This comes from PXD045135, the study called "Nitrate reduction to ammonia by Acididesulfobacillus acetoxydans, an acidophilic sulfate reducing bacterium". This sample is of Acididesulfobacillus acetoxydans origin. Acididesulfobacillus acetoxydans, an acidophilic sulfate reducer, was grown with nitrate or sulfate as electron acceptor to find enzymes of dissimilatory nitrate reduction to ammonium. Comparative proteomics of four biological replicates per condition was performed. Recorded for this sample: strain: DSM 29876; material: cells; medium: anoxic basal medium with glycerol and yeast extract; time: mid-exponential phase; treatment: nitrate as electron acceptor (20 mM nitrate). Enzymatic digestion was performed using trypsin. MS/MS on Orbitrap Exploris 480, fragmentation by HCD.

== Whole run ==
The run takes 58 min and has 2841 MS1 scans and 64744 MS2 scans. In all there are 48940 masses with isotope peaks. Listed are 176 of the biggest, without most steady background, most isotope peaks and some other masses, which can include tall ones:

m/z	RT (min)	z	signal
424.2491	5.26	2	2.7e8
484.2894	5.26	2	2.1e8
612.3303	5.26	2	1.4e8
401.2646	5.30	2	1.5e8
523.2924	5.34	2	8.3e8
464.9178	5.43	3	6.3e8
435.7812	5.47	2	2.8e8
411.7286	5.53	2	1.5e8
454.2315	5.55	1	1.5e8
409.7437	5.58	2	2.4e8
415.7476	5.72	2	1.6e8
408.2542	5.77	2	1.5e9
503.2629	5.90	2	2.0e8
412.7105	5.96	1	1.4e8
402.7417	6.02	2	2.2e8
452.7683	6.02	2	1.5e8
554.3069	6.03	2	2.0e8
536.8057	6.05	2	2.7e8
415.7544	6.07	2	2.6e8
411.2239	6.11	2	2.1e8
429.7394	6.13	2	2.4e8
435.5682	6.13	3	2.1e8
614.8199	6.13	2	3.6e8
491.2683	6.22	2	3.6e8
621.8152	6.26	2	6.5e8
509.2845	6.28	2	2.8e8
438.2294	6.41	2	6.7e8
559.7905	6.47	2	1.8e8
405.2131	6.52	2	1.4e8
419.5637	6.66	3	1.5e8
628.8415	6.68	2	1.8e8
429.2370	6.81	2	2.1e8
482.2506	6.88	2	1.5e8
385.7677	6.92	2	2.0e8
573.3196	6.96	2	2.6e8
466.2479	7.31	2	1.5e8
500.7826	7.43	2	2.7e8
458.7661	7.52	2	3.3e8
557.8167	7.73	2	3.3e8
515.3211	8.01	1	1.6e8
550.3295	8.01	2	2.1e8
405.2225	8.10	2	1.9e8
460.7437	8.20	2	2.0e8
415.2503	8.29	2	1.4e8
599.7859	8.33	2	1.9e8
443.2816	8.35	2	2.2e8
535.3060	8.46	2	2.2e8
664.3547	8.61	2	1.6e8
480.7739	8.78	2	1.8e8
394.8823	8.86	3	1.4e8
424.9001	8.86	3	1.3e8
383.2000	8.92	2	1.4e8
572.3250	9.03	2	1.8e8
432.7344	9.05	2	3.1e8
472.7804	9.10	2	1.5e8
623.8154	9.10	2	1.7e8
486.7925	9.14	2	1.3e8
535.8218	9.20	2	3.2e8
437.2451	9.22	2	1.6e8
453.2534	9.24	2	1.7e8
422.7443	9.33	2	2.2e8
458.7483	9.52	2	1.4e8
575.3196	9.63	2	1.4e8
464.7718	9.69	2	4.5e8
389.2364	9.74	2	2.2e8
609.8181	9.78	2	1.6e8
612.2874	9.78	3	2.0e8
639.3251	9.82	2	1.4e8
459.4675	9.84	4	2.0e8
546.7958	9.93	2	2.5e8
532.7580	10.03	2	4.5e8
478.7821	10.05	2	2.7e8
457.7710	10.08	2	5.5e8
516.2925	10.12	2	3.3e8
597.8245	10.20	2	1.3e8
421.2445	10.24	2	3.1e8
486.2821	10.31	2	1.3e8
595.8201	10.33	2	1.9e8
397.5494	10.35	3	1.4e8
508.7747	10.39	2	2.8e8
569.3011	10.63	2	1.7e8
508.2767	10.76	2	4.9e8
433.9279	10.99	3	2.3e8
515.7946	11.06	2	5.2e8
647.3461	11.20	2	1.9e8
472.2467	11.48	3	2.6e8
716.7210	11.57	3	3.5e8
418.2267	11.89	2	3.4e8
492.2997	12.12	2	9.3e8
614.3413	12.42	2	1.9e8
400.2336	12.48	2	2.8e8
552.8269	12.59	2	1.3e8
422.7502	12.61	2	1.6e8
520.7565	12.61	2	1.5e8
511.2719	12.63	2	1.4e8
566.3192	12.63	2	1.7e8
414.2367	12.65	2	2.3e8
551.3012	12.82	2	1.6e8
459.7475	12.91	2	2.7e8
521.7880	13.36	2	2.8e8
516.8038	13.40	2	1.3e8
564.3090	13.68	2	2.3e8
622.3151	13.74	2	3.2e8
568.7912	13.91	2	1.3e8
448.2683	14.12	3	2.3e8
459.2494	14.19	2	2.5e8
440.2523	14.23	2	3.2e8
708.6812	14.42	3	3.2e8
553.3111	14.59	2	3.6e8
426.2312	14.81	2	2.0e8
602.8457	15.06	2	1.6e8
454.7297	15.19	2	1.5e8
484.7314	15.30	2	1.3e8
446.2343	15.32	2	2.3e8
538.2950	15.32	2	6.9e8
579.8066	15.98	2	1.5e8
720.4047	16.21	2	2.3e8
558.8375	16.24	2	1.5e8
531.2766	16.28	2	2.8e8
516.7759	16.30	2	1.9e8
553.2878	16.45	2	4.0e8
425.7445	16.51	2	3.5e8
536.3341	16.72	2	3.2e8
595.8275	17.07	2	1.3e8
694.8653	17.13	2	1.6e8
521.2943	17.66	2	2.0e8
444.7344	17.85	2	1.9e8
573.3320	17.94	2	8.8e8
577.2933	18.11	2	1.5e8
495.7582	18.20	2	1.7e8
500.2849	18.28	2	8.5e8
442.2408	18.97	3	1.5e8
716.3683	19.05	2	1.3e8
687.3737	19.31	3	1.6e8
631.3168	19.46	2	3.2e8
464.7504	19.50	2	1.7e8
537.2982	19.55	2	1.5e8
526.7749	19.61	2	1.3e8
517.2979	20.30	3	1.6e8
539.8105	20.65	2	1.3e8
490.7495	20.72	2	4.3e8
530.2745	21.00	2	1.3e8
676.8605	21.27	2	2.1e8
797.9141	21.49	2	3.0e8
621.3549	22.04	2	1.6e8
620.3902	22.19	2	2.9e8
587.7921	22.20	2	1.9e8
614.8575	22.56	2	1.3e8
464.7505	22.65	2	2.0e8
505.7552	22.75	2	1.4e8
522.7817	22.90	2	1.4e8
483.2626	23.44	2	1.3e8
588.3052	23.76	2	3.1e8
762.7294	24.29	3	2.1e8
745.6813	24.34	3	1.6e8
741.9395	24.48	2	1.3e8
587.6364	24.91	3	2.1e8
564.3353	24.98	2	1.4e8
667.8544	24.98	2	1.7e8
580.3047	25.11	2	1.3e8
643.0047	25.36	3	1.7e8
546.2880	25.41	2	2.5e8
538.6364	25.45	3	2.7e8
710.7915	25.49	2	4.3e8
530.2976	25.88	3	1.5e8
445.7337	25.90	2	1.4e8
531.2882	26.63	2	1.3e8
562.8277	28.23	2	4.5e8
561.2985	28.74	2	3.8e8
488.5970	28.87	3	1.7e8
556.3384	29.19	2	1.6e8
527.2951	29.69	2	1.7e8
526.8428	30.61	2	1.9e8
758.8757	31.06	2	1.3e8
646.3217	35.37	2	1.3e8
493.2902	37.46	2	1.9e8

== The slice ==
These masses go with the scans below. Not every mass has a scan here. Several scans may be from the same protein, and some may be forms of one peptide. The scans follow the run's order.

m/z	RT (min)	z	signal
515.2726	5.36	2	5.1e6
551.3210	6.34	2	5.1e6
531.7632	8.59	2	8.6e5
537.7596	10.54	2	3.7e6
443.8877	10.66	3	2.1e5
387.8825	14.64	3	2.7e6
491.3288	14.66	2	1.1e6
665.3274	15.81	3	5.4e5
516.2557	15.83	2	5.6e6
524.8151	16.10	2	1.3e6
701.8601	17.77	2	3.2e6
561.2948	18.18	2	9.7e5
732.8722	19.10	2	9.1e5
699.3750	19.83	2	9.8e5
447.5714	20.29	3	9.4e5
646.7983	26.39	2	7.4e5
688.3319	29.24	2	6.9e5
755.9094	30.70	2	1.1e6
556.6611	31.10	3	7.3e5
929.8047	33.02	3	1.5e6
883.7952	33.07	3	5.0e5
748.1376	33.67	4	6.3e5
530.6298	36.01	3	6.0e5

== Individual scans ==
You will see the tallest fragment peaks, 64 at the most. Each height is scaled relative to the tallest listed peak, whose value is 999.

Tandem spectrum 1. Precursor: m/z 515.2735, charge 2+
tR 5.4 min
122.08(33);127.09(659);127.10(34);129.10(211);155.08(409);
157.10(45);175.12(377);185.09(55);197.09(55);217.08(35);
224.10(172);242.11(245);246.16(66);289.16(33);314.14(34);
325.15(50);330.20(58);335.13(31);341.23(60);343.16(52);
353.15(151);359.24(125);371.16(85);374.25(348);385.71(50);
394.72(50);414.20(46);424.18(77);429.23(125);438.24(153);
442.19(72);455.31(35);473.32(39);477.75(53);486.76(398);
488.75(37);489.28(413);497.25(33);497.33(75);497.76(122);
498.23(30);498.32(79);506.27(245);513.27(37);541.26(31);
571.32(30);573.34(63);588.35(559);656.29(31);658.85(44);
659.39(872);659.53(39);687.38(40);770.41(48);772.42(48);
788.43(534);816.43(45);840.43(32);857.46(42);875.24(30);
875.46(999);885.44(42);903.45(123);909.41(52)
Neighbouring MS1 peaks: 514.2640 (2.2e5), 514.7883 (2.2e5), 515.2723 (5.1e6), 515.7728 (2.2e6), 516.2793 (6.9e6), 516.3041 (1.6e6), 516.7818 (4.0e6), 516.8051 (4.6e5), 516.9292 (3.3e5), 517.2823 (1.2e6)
Assignment: GPSEAVDKAR
Confidence: high
Protein: Anthranilate synthase (DEACI_2586, A0A8S0XC57)
Annotation: 127.09 -> a2, 155.08 -> b2, 157.10 -> internal-PS-CO, 175.12 -> y1, 185.09 -> internal-PS, 217.08 -> internal-SE, 224.10 -> b3-H2O, 242.11 -> b3, 246.16 -> y2, 314.14 -> internal-PSE, 330.20 -> y6²⁺, 343.16 -> a4, 353.15 -> b4-H2O, 371.16 -> b4, 374.25 -> y3, 385.71 -> y7-H2O²⁺, 394.72 -> y7²⁺, 414.20 -> a5, 424.18 -> b5-H2O, 429.23 -> y8-H2O²⁺, 438.24 -> y8²⁺, 442.19 -> b5, 477.75 -> y9-H2O²⁺, 486.76 -> y9²⁺, 489.28 -> y4, 506.27 -> p-H2O²⁺, 513.27 -> a6, 541.26 -> b6, 571.32 -> y5-NH3, 588.35 -> y5, 656.29 -> b7, 659.39 -> y6, 770.41 -> y7-H2O, 788.43 -> y7, 857.46 -> y8-H2O, 875.46 -> y8

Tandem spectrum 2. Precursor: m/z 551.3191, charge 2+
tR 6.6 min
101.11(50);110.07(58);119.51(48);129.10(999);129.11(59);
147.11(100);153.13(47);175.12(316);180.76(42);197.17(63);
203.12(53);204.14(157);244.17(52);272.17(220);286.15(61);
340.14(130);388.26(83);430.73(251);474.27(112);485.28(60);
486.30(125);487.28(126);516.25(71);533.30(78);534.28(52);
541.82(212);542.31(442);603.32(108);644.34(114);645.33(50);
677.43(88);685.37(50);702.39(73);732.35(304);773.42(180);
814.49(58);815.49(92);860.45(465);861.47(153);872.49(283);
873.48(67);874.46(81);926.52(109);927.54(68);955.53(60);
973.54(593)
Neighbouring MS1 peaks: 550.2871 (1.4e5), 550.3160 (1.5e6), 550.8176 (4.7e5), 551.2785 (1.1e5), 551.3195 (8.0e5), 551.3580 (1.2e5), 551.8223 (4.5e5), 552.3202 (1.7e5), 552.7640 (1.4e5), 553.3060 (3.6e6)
Assignment: KLKEEIGER
Confidence: high
Protein: Benzoyl-CoA reductase subunit B (DEACI_1856, A0A8S0VWT2)
Annotation: 101.11 -> a1, 129.11 -> imm. R, 175.12 -> y1, 286.15 -> y2-H2O, 430.73 -> y7²⁺, 474.27 -> y4, 732.35 -> y6, 860.45 -> y7, 955.53 -> y8-H2O, 973.54 -> y8

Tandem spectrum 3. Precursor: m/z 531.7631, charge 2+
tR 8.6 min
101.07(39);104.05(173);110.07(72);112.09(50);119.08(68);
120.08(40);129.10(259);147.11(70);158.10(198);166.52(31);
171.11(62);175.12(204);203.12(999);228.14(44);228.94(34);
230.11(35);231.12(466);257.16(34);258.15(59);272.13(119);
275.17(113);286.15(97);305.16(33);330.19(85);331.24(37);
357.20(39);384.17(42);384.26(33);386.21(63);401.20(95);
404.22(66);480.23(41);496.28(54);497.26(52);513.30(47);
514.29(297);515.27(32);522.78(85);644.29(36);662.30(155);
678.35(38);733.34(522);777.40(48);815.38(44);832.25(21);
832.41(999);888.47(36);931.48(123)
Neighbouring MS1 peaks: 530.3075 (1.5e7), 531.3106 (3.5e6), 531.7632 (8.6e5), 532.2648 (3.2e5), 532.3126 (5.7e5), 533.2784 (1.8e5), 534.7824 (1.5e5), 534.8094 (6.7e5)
Assignment: MVVAEEEQK
Confidence: high
Protein: Stage 0 sporulation protein A homolog (DEACI_0988, A0A8S0XAU4)
Annotation: 101.07 -> imm. Q, 104.05 -> imm. M, 129.10 -> y1-H2O, 147.11 -> y1, 171.11 -> internal-VA, 203.12 -> a2, 231.12 -> b2, 257.16 -> y2-H2O, 258.15 -> y2-NH3, 275.17 -> y2, 330.19 -> b3, 386.21 -> y3-H2O, 404.22 -> y3, 644.29 -> y5-H2O, 662.30 -> y5, 733.34 -> y6, 815.38 -> y7-NH3, 832.41 -> y7, 931.48 -> y8

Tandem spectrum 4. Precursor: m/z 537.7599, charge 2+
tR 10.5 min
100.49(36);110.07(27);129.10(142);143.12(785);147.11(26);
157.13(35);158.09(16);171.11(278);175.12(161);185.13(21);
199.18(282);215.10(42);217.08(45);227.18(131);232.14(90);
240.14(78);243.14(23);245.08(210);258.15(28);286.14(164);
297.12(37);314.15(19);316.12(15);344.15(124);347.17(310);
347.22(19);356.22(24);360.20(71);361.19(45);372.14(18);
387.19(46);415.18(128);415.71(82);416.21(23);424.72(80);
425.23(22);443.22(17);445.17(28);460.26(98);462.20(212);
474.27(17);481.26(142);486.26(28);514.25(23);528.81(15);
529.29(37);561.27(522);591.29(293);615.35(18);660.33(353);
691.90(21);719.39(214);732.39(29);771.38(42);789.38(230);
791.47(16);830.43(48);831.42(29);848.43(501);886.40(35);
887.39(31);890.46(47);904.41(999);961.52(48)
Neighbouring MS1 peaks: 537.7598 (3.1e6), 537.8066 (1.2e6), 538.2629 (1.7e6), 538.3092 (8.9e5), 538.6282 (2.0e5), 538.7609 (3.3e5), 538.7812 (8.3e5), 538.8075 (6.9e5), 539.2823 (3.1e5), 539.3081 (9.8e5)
Assignment: AVDEVVDGDR
Confidence: high
Protein: Anthranilate synthase (DEACI_2586, A0A8S0XC57)
Annotation: 143.12 -> a2, 158.09 -> y1-NH3, 171.11 -> b2, 175.12 -> y1, 215.10 -> internal-VD, 217.08 -> internal-DE-CO, 245.08 -> internal-DE, 258.15 -> a3, 286.14 -> b3, 344.15 -> internal-VDE, 347.17 -> y3, 387.19 -> a4, 415.18 -> b4, 445.17 -> y4-NH3, 462.20 -> y4, 486.26 -> a5, 514.25 -> b5, 561.27 -> y5, 660.33 -> y6, 789.38 -> y7, 886.40 -> y8-H2O, 904.41 -> y8
Apparently also in the isolation window: IIEKMVEGR, 2+, precursor 537.81. Ions: 227.18 -> b2, 232.14 -> y2, 356.22 -> b3, 361.19 -> y3, 460.26 -> y4, 591.29 -> y5, 615.35 -> b5, 719.39 -> y6, 848.43 -> y7, 961.52 -> y8

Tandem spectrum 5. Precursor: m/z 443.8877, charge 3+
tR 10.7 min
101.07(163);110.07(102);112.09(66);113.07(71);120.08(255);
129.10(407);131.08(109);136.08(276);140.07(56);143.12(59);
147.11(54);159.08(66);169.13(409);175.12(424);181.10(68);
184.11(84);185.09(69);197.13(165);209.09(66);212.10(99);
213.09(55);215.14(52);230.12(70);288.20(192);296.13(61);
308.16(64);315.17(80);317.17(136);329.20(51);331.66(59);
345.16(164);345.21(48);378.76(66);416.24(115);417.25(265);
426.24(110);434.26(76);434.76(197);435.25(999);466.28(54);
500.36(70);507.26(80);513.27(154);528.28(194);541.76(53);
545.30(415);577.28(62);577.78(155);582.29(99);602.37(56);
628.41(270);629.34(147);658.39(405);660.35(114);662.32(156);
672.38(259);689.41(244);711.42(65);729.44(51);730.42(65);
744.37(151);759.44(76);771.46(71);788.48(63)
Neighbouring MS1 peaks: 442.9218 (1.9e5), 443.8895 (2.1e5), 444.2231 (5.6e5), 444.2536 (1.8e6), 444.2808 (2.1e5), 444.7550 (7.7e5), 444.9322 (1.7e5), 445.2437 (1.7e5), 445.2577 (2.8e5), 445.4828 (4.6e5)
Assignment: GTQEGIDYYRK
Confidence: fairly high
Protein: Benzoyl-CoA reductase subunit B (DEACI_1856, A0A8S0VWT2)
Annotation: 101.07 -> imm. Q, 112.09 -> imm. R-NH3, 129.10 -> y1-H2O, 131.08 -> a2, 136.08 -> imm. Y, 147.11 -> y1, 159.08 -> b2, 315.17 -> y4²⁺, 466.28 -> y3, 577.28 -> y9-H2O²⁺, 577.78 -> y9-NH3²⁺, 629.34 -> y4, 744.37 -> y5
Apparently also in the isolation window: QTLQEIR, 2+, precursor 444.25. Ions: 175.12 -> y1, 230.12 -> b2, 288.20 -> y2, 417.25 -> y3, 545.30 -> y4, 658.39 -> y5, 759.44 -> y6

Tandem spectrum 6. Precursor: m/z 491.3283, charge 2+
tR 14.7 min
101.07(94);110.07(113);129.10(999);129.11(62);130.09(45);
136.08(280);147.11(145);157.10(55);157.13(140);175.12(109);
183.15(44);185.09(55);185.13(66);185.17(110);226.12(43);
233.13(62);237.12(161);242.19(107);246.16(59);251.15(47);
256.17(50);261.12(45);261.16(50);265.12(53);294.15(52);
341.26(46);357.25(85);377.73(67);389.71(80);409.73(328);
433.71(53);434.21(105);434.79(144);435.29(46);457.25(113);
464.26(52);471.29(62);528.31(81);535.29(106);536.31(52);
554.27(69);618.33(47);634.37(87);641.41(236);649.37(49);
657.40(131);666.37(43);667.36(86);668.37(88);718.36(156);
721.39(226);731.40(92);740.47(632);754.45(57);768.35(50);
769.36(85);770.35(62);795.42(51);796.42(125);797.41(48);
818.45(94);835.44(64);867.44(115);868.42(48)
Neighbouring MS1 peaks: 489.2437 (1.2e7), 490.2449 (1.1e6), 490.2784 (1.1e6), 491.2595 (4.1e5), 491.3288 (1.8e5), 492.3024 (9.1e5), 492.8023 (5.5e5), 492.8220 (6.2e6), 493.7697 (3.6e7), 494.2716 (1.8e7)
Assignment: IKVLGNPIK
Confidence: high
Protein: CaiB/baiF CoA-transferase protein C7orf10 (DEACI_1886, A0A8S0VWU2)
Annotation: 129.10 -> y1-H2O, 130.09 -> y1-NH3, 147.11 -> y1, 242.19 -> b2, 341.26 -> b3, 357.25 -> y3, 434.79 -> y8²⁺, 471.29 -> y4, 528.31 -> y5, 641.41 -> y6, 740.47 -> y7
Apparently also in the isolation window: YPSVAGIM[Oxidation]K, 2+, precursor 491.26. Ions: 261.12 -> b2, 294.15 -> y2, 464.26 -> y4, 535.29 -> y5, 634.37 -> y6, 721.39 -> y7, 818.45 -> y8

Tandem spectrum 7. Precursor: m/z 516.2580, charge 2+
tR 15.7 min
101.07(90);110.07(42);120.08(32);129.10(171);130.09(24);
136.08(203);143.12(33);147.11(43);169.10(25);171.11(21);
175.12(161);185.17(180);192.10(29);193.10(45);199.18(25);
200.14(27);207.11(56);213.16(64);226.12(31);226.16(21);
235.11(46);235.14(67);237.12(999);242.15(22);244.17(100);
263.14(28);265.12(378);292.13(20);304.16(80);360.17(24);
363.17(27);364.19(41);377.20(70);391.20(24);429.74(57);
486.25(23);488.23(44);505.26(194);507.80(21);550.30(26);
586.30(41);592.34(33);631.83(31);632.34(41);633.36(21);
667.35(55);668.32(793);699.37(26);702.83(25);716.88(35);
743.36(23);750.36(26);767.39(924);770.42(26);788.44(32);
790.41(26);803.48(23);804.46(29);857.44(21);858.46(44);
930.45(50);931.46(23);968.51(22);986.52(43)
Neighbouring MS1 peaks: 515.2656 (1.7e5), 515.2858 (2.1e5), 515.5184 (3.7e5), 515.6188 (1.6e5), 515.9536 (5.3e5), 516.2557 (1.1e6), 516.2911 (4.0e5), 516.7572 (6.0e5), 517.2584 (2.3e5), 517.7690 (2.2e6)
Assignment: TYVYQAMR
Confidence: high
Protein: AIR synthase related protein, C-terminal domain (DEACI_1918, A0A8S0WNE0)
Annotation: 101.07 -> imm. Q, 136.08 -> imm. Y, 175.12 -> y1, 235.14 -> internal-YV-CO, 237.12 -> a2, 263.14 -> internal-YV, 265.12 -> b2, 292.13 -> internal-YQ, 360.17 -> y3-NH3, 364.19 -> b3, 377.20 -> y3, 488.23 -> y4-NH3, 505.26 -> y4, 668.32 -> y5, 750.36 -> y6-NH3, 767.39 -> y6, 930.45 -> y7

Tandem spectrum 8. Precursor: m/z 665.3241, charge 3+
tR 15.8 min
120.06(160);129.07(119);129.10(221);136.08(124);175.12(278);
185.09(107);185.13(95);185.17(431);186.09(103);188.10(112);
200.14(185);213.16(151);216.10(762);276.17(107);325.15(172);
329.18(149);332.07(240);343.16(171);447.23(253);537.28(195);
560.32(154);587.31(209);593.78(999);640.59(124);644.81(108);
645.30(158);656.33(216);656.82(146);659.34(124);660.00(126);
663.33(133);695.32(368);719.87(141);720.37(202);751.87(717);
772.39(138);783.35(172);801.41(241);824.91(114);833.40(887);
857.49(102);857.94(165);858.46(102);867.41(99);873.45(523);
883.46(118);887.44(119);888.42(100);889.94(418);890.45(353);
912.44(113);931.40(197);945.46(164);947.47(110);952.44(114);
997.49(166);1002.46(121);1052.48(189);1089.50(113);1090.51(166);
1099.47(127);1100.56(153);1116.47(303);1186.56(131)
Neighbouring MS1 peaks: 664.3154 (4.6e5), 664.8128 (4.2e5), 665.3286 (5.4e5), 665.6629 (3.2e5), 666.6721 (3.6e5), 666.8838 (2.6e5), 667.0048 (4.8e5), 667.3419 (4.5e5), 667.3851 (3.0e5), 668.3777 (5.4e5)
Assignment: TNLYLTSHLM[Oxidation]EDKQER
Confidence: fairly high
Protein: Nitrate reductase delta subunit (DEACI_1357, A0A8S0WMQ1)
Annotation: 136.08 -> imm. Y, 175.12 -> y1, 188.10 -> a2, 216.10 -> b2, 329.18 -> b3, 560.32 -> y4, 587.31 -> b5-H2O, 644.81 -> y10²⁺, 663.33 -> y11-CH4SO²⁺, 695.32 -> y11²⁺, 751.87 -> y12²⁺, 833.40 -> y13²⁺, 889.94 -> y14²⁺, 997.49 -> p²⁺

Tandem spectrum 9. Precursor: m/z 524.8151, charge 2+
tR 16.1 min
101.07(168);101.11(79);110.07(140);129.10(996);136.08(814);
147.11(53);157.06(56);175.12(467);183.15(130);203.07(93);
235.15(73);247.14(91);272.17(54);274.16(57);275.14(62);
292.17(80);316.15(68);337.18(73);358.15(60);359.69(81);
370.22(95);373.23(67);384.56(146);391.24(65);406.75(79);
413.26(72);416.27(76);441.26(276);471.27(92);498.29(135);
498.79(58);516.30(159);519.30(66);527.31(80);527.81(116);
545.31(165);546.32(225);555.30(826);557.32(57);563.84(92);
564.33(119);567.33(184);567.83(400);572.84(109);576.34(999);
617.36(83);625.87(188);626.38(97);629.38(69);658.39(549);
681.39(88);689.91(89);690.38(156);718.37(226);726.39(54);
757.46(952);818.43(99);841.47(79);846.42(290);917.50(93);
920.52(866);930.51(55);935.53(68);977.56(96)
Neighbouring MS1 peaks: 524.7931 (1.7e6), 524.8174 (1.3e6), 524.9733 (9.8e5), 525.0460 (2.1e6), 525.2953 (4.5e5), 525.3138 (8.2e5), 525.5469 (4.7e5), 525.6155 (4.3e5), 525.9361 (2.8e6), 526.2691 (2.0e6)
Assignment: KYVLEQLR
Confidence: high
Protein: Benzoyl-CoA reductase subunit B (DEACI_1856, A0A8S0VWT2)
Annotation: 101.07 -> imm. Q, 101.11 -> a1, 136.08 -> imm. Y, 175.12 -> y1, 274.16 -> b2-H2O, 275.14 -> b2-NH3, 292.17 -> b2, 373.23 -> b3-H2O, 391.24 -> b3, 416.27 -> y3, 516.30 -> p-NH3²⁺, 545.31 -> y4, 658.39 -> y5, 757.46 -> y6, 920.52 -> y7
Apparently also in the isolation window: RVGGANYQVPIEVRPERR, 4+, precursor 524.79. Ions: 370.22 -> b4, 441.26 -> b5, 555.30 -> b6, 557.32 -> y4, 718.37 -> b7, 846.42 -> b8

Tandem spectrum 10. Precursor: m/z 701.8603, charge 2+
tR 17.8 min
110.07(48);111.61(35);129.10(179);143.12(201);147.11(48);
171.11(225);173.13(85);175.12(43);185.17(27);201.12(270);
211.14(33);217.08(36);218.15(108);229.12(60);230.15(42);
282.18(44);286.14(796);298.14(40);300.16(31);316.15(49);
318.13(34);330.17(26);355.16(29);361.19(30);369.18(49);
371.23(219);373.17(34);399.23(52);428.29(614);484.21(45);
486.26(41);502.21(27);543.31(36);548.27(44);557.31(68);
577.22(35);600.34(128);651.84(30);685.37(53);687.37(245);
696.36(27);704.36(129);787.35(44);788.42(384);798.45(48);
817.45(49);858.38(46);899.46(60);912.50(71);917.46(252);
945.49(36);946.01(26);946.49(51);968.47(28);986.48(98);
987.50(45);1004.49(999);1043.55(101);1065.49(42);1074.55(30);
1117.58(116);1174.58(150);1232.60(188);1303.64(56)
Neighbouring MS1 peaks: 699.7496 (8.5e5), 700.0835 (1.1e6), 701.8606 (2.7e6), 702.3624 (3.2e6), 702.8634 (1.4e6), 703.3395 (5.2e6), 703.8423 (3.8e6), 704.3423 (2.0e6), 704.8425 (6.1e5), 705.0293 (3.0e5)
Assignment: VADISETSGDPLAK
Confidence: high
Protein: Dinucleotide-utilizing enzyme possibly involved in molybdopterin or thiamin biosynthesis (DEACI_2556, A0A8S0XC64)
Annotation: 129.10 -> y1-H2O, 143.12 -> a2, 147.11 -> y1, 171.11 -> b2, 201.12 -> y2-NH3, 211.14 -> internal-PL, 217.08 -> internal-SE, 218.15 -> y2, 229.12 -> internal-DI, 282.18 -> internal-PLA, 286.14 -> b3, 298.14 -> internal-DIS-H2O, 300.16 -> internal-ADI, 316.15 -> internal-DIS, 318.13 -> internal-SET, 371.23 -> a4, 399.23 -> b4, 428.29 -> y4, 486.26 -> b5, 543.31 -> y5, 600.34 -> y6, 687.37 -> y7, 788.42 -> y8, 917.46 -> y9, 986.48 -> y10-H2O, 1004.49 -> y10, 1117.58 -> y11, 1232.60 -> y12, 1303.64 -> y13
Apparently also in the isolation window: SIEEQIGVSENAK, 2+, precursor 702.36. Ions: 330.17 -> b3, 548.27 -> y5, 704.36 -> y7, 817.45 -> y8, 1074.55 -> y10

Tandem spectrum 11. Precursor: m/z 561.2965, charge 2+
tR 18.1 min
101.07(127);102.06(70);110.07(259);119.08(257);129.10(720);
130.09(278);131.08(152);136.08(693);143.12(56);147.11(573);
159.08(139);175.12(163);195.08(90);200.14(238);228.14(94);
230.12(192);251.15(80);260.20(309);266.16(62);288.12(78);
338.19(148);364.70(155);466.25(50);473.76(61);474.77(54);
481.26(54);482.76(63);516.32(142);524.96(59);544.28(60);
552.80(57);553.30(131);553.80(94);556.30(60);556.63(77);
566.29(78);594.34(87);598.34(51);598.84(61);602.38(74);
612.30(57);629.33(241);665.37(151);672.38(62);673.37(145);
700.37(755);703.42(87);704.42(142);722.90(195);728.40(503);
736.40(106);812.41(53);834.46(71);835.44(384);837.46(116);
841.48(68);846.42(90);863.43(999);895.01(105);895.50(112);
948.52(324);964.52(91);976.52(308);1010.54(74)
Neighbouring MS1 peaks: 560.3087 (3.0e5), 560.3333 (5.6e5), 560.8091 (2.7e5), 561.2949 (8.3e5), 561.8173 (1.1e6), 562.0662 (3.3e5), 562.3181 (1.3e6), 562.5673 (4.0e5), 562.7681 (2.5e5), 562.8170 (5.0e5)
Assignment: SAEMTKLWR
Confidence: fairly high
Protein: Benzoyl-CoA reductase subunit B (DEACI_1856, A0A8S0VWT2)
Annotation: 102.06 -> imm. E, 131.08 -> a2, 159.08 -> b2, 175.12 -> y1, 288.12 -> b3, 473.76 -> y7-NH3²⁺, 602.38 -> y4, 703.42 -> y5, 834.46 -> y6
Apparently also in the isolation window: RETLEAYIK, 2+, precursor 561.81. Ions: 147.11 -> y1, 260.20 -> y2, 629.33 -> b5, 700.37 -> b6, 863.43 -> b7, 976.52 -> b8

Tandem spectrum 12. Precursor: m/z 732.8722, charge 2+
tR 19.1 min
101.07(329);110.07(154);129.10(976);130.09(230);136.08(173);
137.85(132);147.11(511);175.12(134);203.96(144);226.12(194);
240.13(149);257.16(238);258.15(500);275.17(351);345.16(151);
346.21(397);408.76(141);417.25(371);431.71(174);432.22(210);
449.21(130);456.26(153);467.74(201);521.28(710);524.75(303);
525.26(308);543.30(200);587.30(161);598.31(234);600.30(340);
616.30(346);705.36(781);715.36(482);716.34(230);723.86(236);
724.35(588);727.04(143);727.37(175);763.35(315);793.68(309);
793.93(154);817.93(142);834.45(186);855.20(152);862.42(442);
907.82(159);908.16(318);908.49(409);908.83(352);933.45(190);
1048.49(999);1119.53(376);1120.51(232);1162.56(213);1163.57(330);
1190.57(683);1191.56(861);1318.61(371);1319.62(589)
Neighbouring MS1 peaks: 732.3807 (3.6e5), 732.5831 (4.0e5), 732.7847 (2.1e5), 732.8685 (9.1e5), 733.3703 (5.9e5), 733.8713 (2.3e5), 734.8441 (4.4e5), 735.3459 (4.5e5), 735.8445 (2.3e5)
Assignment: RAWGEYVADAAQK
Confidence: high
Protein: Uncharacterized protein (DEACI_2859, A0A8S0XC92)
Annotation: 101.07 -> imm. Q, 129.10 -> y1-H2O, 130.09 -> y1-NH3, 136.08 -> imm. Y, 147.11 -> y1, 257.16 -> y2-H2O, 258.15 -> y2-NH3, 275.17 -> y2, 346.21 -> y3, 417.25 -> y4, 431.71 -> b7²⁺, 524.75 -> b9²⁺, 525.26 -> b9²⁺+i, 600.30 -> b5, 723.86 -> p-H2O²⁺, 724.35 -> p-NH3²⁺, 763.35 -> b6, 862.42 -> b7, 933.45 -> b8, 1048.49 -> b9, 1119.53 -> b10, 1190.57 -> b11, 1318.61 -> b12, 1319.62 -> b12+i

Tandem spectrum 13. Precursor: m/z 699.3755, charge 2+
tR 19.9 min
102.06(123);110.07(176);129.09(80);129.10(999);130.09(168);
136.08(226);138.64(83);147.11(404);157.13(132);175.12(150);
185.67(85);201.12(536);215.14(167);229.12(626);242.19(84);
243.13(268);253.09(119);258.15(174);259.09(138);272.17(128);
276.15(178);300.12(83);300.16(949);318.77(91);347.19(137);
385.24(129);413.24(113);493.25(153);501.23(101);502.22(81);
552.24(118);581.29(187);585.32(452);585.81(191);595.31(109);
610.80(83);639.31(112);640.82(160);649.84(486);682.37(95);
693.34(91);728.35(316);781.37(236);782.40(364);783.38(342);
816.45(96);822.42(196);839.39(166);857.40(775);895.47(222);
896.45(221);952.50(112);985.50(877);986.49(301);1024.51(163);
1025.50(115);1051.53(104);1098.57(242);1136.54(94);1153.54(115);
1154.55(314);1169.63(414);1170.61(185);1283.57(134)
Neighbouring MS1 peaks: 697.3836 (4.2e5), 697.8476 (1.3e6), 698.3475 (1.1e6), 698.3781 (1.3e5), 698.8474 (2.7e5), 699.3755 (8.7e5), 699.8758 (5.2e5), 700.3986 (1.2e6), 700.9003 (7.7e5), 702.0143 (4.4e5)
Assignment: VEAIKEFYAAEK
Confidence: high
Protein: Dinucleotide-utilizing enzyme possibly involved in molybdopterin or thiamin biosynthesis (DEACI_2556, A0A8S0XC64)
Annotation: 102.06 -> imm. E, 129.10 -> y1-H2O, 130.09 -> y1-NH3, 136.08 -> imm. Y, 147.11 -> y1, 201.12 -> a2, 229.12 -> b2, 242.19 -> internal-IK, 258.15 -> y2-H2O, 276.15 -> y2, 300.16 -> b3, 347.19 -> y3, 385.24 -> a4, 413.24 -> b4, 493.25 -> y8²⁺, 581.29 -> y5, 585.32 -> y10²⁺, 640.82 -> y11-H2O²⁺, 649.84 -> y11²⁺, 728.35 -> y6, 839.39 -> y7-H2O, 857.40 -> y7, 985.50 -> y8, 1051.53 -> b9, 1098.57 -> y9, 1169.63 -> y10

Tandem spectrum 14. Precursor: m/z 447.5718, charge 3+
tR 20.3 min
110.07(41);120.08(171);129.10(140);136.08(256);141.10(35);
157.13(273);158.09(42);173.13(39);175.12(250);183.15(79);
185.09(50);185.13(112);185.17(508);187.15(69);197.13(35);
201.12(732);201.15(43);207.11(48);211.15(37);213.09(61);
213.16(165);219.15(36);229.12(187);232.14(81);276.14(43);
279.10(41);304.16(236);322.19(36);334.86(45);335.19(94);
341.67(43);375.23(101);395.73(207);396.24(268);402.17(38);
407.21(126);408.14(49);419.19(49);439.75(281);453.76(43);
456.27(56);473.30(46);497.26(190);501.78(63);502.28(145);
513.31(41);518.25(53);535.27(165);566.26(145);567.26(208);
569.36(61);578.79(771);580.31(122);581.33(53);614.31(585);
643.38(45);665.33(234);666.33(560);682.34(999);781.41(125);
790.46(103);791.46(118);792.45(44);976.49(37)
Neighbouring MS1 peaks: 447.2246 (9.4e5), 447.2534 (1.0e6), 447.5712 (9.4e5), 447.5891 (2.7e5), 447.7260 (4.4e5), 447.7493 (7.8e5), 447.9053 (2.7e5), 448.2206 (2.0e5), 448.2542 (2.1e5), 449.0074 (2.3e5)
Assignment: LAYDEYLAARR
Confidence: high
Protein: AIR synthase related protein, C-terminal domain (DEACI_1918, A0A8S0WNE0)
Annotation: 136.08 -> imm. Y, 157.13 -> a2, 158.09 -> y1-NH3, 175.12 -> y1, 185.13 -> b2, 375.23 -> y6²⁺, 408.14 -> internal-YDE, 439.75 -> y7²⁺, 456.27 -> y4-NH3, 473.30 -> y4, 497.26 -> y8²⁺, 569.36 -> y5-NH3, 578.79 -> y9²⁺, 614.31 -> y10²⁺, 976.49 -> y8-NH3
Apparently also in the isolation window: LVFQTMR, 2+, precursor 447.75. Ions: 213.16 -> b2, 407.21 -> y3, 535.27 -> y4, 682.34 -> y5, 781.41 -> y6

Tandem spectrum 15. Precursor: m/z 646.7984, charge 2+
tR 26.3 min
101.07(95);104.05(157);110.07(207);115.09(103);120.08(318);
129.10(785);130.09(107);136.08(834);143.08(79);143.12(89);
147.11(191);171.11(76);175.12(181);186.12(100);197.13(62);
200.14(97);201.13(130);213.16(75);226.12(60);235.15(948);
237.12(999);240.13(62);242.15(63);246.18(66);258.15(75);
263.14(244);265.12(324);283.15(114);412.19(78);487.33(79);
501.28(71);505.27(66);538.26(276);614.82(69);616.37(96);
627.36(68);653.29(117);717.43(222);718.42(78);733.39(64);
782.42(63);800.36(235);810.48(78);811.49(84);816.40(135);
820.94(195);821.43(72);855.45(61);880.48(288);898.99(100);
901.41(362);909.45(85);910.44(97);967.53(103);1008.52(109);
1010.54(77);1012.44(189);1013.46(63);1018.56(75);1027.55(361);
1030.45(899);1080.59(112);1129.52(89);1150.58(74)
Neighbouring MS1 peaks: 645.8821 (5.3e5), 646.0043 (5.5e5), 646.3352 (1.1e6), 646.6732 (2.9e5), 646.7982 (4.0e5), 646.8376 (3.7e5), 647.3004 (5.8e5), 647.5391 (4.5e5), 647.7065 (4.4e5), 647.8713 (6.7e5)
Assignment: YVETFDFSER
Confidence: high
Protein: Nitrate reductase delta subunit (DEACI_1357, A0A8S0WMQ1)
Annotation: 120.08 -> imm. F, 136.08 -> imm. Y, 175.12 -> y1, 235.15 -> a2, 263.14 -> b2, 538.26 -> y4, 653.29 -> y5, 800.36 -> y6, 901.41 -> y7, 1012.44 -> y8-H2O, 1030.45 -> y8, 1129.52 -> y9
Apparently also in the isolation window: TYFYTEAGIVK, 2+, precursor 646.33. Ions: 147.11 -> y1, 246.18 -> y2, 265.12 -> b2, 412.19 -> b3, 487.33 -> y5, 616.37 -> y6, 880.48 -> y8, 1027.55 -> y9

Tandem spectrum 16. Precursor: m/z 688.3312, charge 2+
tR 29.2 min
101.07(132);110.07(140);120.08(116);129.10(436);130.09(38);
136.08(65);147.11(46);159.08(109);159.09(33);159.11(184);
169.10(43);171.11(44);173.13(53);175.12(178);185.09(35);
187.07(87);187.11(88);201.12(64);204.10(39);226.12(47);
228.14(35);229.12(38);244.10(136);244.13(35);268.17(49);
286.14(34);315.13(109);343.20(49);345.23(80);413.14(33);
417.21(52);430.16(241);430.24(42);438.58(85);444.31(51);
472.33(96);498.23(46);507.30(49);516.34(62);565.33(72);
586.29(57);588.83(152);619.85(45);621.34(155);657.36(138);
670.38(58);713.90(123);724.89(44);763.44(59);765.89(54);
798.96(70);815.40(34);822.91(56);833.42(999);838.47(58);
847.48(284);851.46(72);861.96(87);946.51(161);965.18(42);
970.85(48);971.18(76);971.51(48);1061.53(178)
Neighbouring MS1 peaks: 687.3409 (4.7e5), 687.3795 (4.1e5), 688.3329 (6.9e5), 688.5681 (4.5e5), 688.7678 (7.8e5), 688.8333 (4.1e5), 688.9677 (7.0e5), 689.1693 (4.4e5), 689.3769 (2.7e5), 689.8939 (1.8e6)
Assignment: DAQDLPDFEGLR
Confidence: high
Protein: AIR synthase related protein, C-terminal domain (DEACI_1918, A0A8S0WNE0)
Annotation: 101.07 -> imm. Q, 120.08 -> imm. F, 159.08 -> a2, 171.11 -> internal-GL, 175.12 -> y1, 187.07 -> b2, 201.12 -> internal-DL-CO, 229.12 -> internal-DL, 244.10 -> internal-QD, 315.13 -> b3, 345.23 -> y3, 413.14 -> b4-NH3, 417.21 -> y7²⁺, 430.16 -> b4, 586.29 -> y10-H2O²⁺, 621.34 -> y5, 833.42 -> y7, 946.51 -> y8, 1061.53 -> y9

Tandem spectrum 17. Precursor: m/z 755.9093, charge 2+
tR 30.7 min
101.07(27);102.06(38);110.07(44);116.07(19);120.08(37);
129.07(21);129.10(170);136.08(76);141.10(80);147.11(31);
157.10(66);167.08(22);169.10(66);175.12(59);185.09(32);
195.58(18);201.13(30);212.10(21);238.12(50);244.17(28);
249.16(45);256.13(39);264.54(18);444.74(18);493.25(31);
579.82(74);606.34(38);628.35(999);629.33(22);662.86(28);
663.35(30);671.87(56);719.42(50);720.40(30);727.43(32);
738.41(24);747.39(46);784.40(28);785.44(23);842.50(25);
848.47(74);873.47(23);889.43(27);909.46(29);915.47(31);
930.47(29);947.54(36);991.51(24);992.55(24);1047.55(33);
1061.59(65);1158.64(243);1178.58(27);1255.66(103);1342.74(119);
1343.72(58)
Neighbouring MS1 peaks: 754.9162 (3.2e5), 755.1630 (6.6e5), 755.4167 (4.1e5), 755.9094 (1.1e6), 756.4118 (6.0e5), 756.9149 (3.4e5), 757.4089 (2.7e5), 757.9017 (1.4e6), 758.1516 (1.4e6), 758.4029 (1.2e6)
Assignment: APSPPNVEILNGFR
Confidence: high
Protein: AIR synthase related protein, C-terminal domain (DEACI_1918, A0A8S0WNE0)
Annotation: 102.06 -> imm. E, 120.08 -> imm. F, 141.10 -> a2, 157.10 -> internal-PS-CO, 167.08 -> internal-PS-H2O, 169.10 -> b2, 175.12 -> y1, 185.09 -> internal-PS, 212.10 -> internal-PN, 238.12 -> b3-H2O, 256.13 -> b3, 493.25 -> y4, 579.82 -> y10²⁺, 606.34 -> y5, 628.35 -> y11²⁺, 662.86 -> y12-H2O²⁺, 663.35 -> b7, 671.87 -> y12²⁺, 719.42 -> y6, 720.40 -> y13²⁺, 747.39 -> p-NH3²⁺, 848.47 -> y7, 947.54 -> y8, 1061.59 -> y9, 1158.64 -> y10

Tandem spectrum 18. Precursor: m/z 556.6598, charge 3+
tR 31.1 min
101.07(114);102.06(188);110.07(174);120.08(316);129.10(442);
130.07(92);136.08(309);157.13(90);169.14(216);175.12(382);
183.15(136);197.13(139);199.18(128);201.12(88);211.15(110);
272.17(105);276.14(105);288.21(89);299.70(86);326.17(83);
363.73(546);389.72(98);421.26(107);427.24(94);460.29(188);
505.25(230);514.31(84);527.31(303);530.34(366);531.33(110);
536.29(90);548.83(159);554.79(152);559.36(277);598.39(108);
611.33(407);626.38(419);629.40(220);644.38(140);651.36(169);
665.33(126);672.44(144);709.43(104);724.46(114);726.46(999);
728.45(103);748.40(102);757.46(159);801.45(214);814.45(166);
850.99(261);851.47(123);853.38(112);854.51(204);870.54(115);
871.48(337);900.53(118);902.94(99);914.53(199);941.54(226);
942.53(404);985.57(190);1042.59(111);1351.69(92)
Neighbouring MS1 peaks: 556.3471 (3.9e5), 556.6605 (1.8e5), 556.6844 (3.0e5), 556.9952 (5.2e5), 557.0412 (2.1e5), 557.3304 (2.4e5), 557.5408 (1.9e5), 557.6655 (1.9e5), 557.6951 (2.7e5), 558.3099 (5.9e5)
Assignment: RLAWVTSGAPVELLR
Confidence: high
Protein: Benzoyl-CoA reductase subunit B (DEACI_1856, A0A8S0VWT2)
Annotation: 102.06 -> imm. E, 175.12 -> y1, 288.21 -> y2, 326.17 -> internal-PVE, 363.73 -> y6²⁺, 427.24 -> b8-H2O²⁺, 527.31 -> b4, 530.34 -> y4, 598.39 -> a5, 626.38 -> b5, 629.40 -> y5, 709.43 -> y6-NH3, 726.46 -> y6, 814.45 -> b7, 854.51 -> y8, 871.48 -> b8, 914.53 -> a9, 941.54 -> y9, 942.53 -> b9, 1042.59 -> y10

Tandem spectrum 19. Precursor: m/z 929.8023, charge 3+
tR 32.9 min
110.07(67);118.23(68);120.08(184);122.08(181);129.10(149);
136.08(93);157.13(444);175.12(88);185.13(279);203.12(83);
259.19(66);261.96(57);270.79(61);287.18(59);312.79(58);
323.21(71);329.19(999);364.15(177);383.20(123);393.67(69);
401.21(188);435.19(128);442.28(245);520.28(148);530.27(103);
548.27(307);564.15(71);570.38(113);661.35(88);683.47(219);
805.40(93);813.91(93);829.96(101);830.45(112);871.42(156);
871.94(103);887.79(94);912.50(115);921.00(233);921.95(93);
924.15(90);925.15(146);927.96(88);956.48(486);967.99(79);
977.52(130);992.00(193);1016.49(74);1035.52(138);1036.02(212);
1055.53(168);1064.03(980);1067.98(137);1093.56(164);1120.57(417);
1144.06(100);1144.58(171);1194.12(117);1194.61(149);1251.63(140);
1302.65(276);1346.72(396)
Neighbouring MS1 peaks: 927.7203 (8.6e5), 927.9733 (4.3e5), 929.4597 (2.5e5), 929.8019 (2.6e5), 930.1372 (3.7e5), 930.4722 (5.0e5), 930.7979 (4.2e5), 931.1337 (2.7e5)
Assignment: AITDFLGSAGIDQDETNSGPDLKIPGR
Confidence: high
Protein: Anthranilate synthase (DEACI_2586, A0A8S0XC57)
Annotation: 120.08 -> imm. F, 157.13 -> a2, 175.12 -> y1, 185.13 -> b2, 329.19 -> y3, 364.15 -> internal-TDF, 383.20 -> b4-H2O, 401.21 -> b4, 442.28 -> y4, 520.28 -> a5, 530.27 -> b5-H2O, 548.27 -> b5, 570.38 -> y5, 661.35 -> b6, 683.47 -> y6, 805.40 -> b8, 813.91 -> y15²⁺, 871.42 -> y16²⁺, 927.96 -> y17²⁺, 956.48 -> y18²⁺, 992.00 -> y19²⁺, 1035.52 -> y20²⁺, 1036.02 -> y20²⁺+i, 1055.53 -> y21-NH3²⁺, 1064.03 -> y21²⁺, 1120.57 -> y22²⁺, 1194.12 -> y23²⁺, 1251.63 -> y24²⁺

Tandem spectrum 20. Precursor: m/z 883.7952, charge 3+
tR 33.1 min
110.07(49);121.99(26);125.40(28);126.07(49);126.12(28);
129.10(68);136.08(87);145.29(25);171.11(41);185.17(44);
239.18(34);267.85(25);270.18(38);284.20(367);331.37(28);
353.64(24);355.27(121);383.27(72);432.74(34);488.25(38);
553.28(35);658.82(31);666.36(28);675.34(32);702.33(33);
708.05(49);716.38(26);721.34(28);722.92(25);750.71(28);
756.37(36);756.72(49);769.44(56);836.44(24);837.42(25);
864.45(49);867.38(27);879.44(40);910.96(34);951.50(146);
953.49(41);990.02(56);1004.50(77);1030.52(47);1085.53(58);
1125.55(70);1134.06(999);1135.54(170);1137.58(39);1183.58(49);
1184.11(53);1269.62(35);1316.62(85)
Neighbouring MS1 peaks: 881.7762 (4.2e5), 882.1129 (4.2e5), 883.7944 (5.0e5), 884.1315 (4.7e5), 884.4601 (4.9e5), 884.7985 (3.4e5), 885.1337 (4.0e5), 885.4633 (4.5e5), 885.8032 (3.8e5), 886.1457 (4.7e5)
Assignment: LGLVPYGEIRDLQEDSPTLTYNR
Confidence: fairly high
Protein: AIR synthase related protein, C-terminal domain (DEACI_1918, A0A8S0WNE0)
Annotation: 136.08 -> imm. Y, 171.11 -> b2, 270.18 -> internal-GLV, 284.20 -> b3, 355.27 -> a4, 383.27 -> b4, 432.74 -> y7²⁺, 553.28 -> y4, 666.36 -> y5, 716.38 -> internal-PYGEIR, 864.45 -> y7, 910.96 -> y15²⁺, 951.50 -> y8, 1085.53 -> y18²⁺, 1125.55 -> y19-NH3²⁺, 1134.06 -> y19²⁺, 1183.58 -> y20²⁺

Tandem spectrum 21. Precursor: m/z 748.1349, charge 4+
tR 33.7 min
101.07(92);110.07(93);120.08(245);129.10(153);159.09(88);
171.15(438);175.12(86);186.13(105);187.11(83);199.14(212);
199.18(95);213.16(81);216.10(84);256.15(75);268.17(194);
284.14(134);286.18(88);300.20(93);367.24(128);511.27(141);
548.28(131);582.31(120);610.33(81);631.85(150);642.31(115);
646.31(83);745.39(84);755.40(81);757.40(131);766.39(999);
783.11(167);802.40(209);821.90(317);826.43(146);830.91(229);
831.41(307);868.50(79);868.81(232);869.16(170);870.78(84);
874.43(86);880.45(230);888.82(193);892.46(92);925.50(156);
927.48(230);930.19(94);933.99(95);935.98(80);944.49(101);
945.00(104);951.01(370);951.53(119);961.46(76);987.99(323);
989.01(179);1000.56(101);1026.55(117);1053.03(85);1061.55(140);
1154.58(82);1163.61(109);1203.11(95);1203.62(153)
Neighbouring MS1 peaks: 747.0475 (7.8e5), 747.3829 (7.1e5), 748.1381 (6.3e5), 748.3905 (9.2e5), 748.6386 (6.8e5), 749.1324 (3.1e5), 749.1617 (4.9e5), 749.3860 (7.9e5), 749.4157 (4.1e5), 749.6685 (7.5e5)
Assignment: VVSVLSPWFSQVEPGDVHTVALSHGEGR
Confidence: high
Protein: AIR synthase related protein, C-terminal domain (DEACI_1918, A0A8S0WNE0)
Annotation: 101.07 -> imm. Q, 110.07 -> imm. H, 120.08 -> imm. F, 159.09 -> imm. W, 171.15 -> a2, 175.12 -> y1, 187.11 -> internal-VS, 199.14 -> b2, 213.16 -> internal-VL, 216.10 -> internal-SQ, 256.15 -> internal-PW-CO, 268.17 -> b3-H2O, 284.14 -> internal-PW, 286.18 -> b3, 300.20 -> internal-SVL, 367.24 -> b4-H2O, 511.27 -> y15³⁺, 582.31 -> y11²⁺, 631.85 -> y12²⁺, 642.31 -> y6, 646.31 -> internal-PWFSQ, 755.40 -> y7, 757.40 -> y15-H2O²⁺, 766.39 -> y15²⁺, 802.40 -> y22³⁺, 821.90 -> y16-H2O²⁺, 826.43 -> y8, 830.91 -> y16²⁺, 831.41 -> y23³⁺, 868.50 -> b8, 880.45 -> y17²⁺, 925.50 -> y9, 935.98 -> y18-NH3²⁺, 944.49 -> y18²⁺, 987.99 -> y19²⁺, 1026.55 -> y10, 1053.03 -> y20-NH3²⁺, 1061.55 -> y20²⁺, 1154.58 -> y21²⁺, 1163.61 -> y11, 1203.11 -> y22²⁺

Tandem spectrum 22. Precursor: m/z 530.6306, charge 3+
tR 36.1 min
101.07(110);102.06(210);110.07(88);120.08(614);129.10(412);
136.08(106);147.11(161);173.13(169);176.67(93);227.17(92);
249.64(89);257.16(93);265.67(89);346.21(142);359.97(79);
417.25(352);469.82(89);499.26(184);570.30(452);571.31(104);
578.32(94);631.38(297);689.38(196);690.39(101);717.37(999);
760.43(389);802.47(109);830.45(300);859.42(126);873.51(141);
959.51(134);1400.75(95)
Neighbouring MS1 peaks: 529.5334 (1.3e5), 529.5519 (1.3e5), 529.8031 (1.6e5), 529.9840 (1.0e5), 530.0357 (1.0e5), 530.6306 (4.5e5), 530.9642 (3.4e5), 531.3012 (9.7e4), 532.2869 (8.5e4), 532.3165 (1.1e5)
Assignment: NRVEAFLETLAAQK
Confidence: high
Protein: Benzoyl-CoA reductase subunit B (DEACI_1856, A0A8S0VWT2)
Annotation: 101.07 -> imm. Q, 102.06 -> imm. E, 120.08 -> imm. F, 129.10 -> y1-H2O, 147.11 -> y1, 257.16 -> y2-H2O, 265.67 -> y5²⁺, 346.21 -> y3, 417.25 -> y4, 499.26 -> b4, 570.30 -> b5, 631.38 -> y6, 689.38 -> a6, 717.37 -> b6, 760.43 -> y7, 830.45 -> b7, 873.51 -> y8, 959.51 -> b8

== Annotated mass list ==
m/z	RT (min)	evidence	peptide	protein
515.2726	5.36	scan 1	GPSEAVDKAR	Anthranilate synthase (A0A8S0XC57)
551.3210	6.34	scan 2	KLKEEIGER	Benzoyl-CoA reductase subunit B (A0A8S0VWT2)
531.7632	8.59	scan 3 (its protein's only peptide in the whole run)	MVVAEEEQK	Stage 0 sporulation protein A homolog (A0A8S0XAU4) (rests on one peptide)
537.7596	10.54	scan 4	AVDEVVDGDR	Anthranilate synthase (A0A8S0XC57)
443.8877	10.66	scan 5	GTQEGIDYYRK	Benzoyl-CoA reductase subunit B (A0A8S0VWT2)
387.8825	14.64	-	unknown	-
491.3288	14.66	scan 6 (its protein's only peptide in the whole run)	IKVLGNPIK	CaiB/baiF CoA-transferase protein C7orf10 (A0A8S0VWU2) (rests on one peptide)
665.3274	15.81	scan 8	TNLYLTSHLM[Oxidation]EDKQER	Nitrate reductase delta subunit (A0A8S0WMQ1)
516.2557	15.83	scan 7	TYVYQAMR	AIR synthase related protein, C-terminal domain (A0A8S0WNE0)
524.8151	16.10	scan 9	KYVLEQLR	Benzoyl-CoA reductase subunit B (A0A8S0VWT2)
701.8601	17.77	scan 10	VADISETSGDPLAK	Dinucleotide-utilizing enzyme possibly involved in molybdopterin or thiamin biosynthesis (A0A8S0XC64)
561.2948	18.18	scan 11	SAEMTKLWR	Benzoyl-CoA reductase subunit B (A0A8S0VWT2)
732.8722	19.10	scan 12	RAWGEYVADAAQK	Uncharacterized protein (A0A8S0XC92)
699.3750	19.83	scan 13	VEAIKEFYAAEK	Dinucleotide-utilizing enzyme possibly involved in molybdopterin or thiamin biosynthesis (A0A8S0XC64)
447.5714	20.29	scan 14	LAYDEYLAARR	AIR synthase related protein, C-terminal domain (A0A8S0WNE0)
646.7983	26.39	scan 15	YVETFDFSER	Nitrate reductase delta subunit (A0A8S0WMQ1)
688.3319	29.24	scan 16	DAQDLPDFEGLR	AIR synthase related protein, C-terminal domain (A0A8S0WNE0)
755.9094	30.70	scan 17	APSPPNVEILNGFR	AIR synthase related protein, C-terminal domain (A0A8S0WNE0)
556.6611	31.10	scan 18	RLAWVTSGAPVELLR	Benzoyl-CoA reductase subunit B (A0A8S0VWT2)
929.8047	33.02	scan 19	AITDFLGSAGIDQDETNSGPDLKIPGR	Anthranilate synthase (A0A8S0XC57)
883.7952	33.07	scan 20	LGLVPYGEIRDLQEDSPTLTYNR	AIR synthase related protein, C-terminal domain (A0A8S0WNE0)
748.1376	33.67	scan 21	VVSVLSPWFSQVEPGDVHTVALSHGEGR	AIR synthase related protein, C-terminal domain (A0A8S0WNE0)
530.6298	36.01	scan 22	NRVEAFLETLAAQK	Benzoyl-CoA reductase subunit B (A0A8S0VWT2)

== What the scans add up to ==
- Scans 1, 4 and 19: 3 peptides of Anthranilate synthase (DEACI_2586, A0A8S0XC57). These scans cover residues 214-240, 423-432 and 593-602 of its 602 residues.
- Scans 2, 5, 9, 11, 18 and 22: 6 peptides of Benzoyl-CoA reductase subunit B (DEACI_1856, A0A8S0VWT2). These scans cover residues 40-54, 163-170, 196-204, 234-252 and 396-409 of its 409 residues.
- Scans 7, 14, 16, 17, 20 and 21: 6 peptides of AIR synthase related protein, C-terminal domain (DEACI_1918, A0A8S0WNE0). These scans cover residues 212-225, 304-314, 409-416, 902-913, 1171-1193 and 1206-1233 of its 1321 residues.
- Scans 8 and 15: 2 peptides of Nitrate reductase delta subunit (DEACI_1357, A0A8S0WMQ1). These scans cover residues 64-89 of its 169 residues.
- Scans 10 and 13: 2 peptides of Dinucleotide-utilizing enzyme possibly involved in molybdopterin or thiamin biosynthesis (DEACI_2556, A0A8S0XC64). These scans cover residues 94-105 and 158-171 of its 250 residues.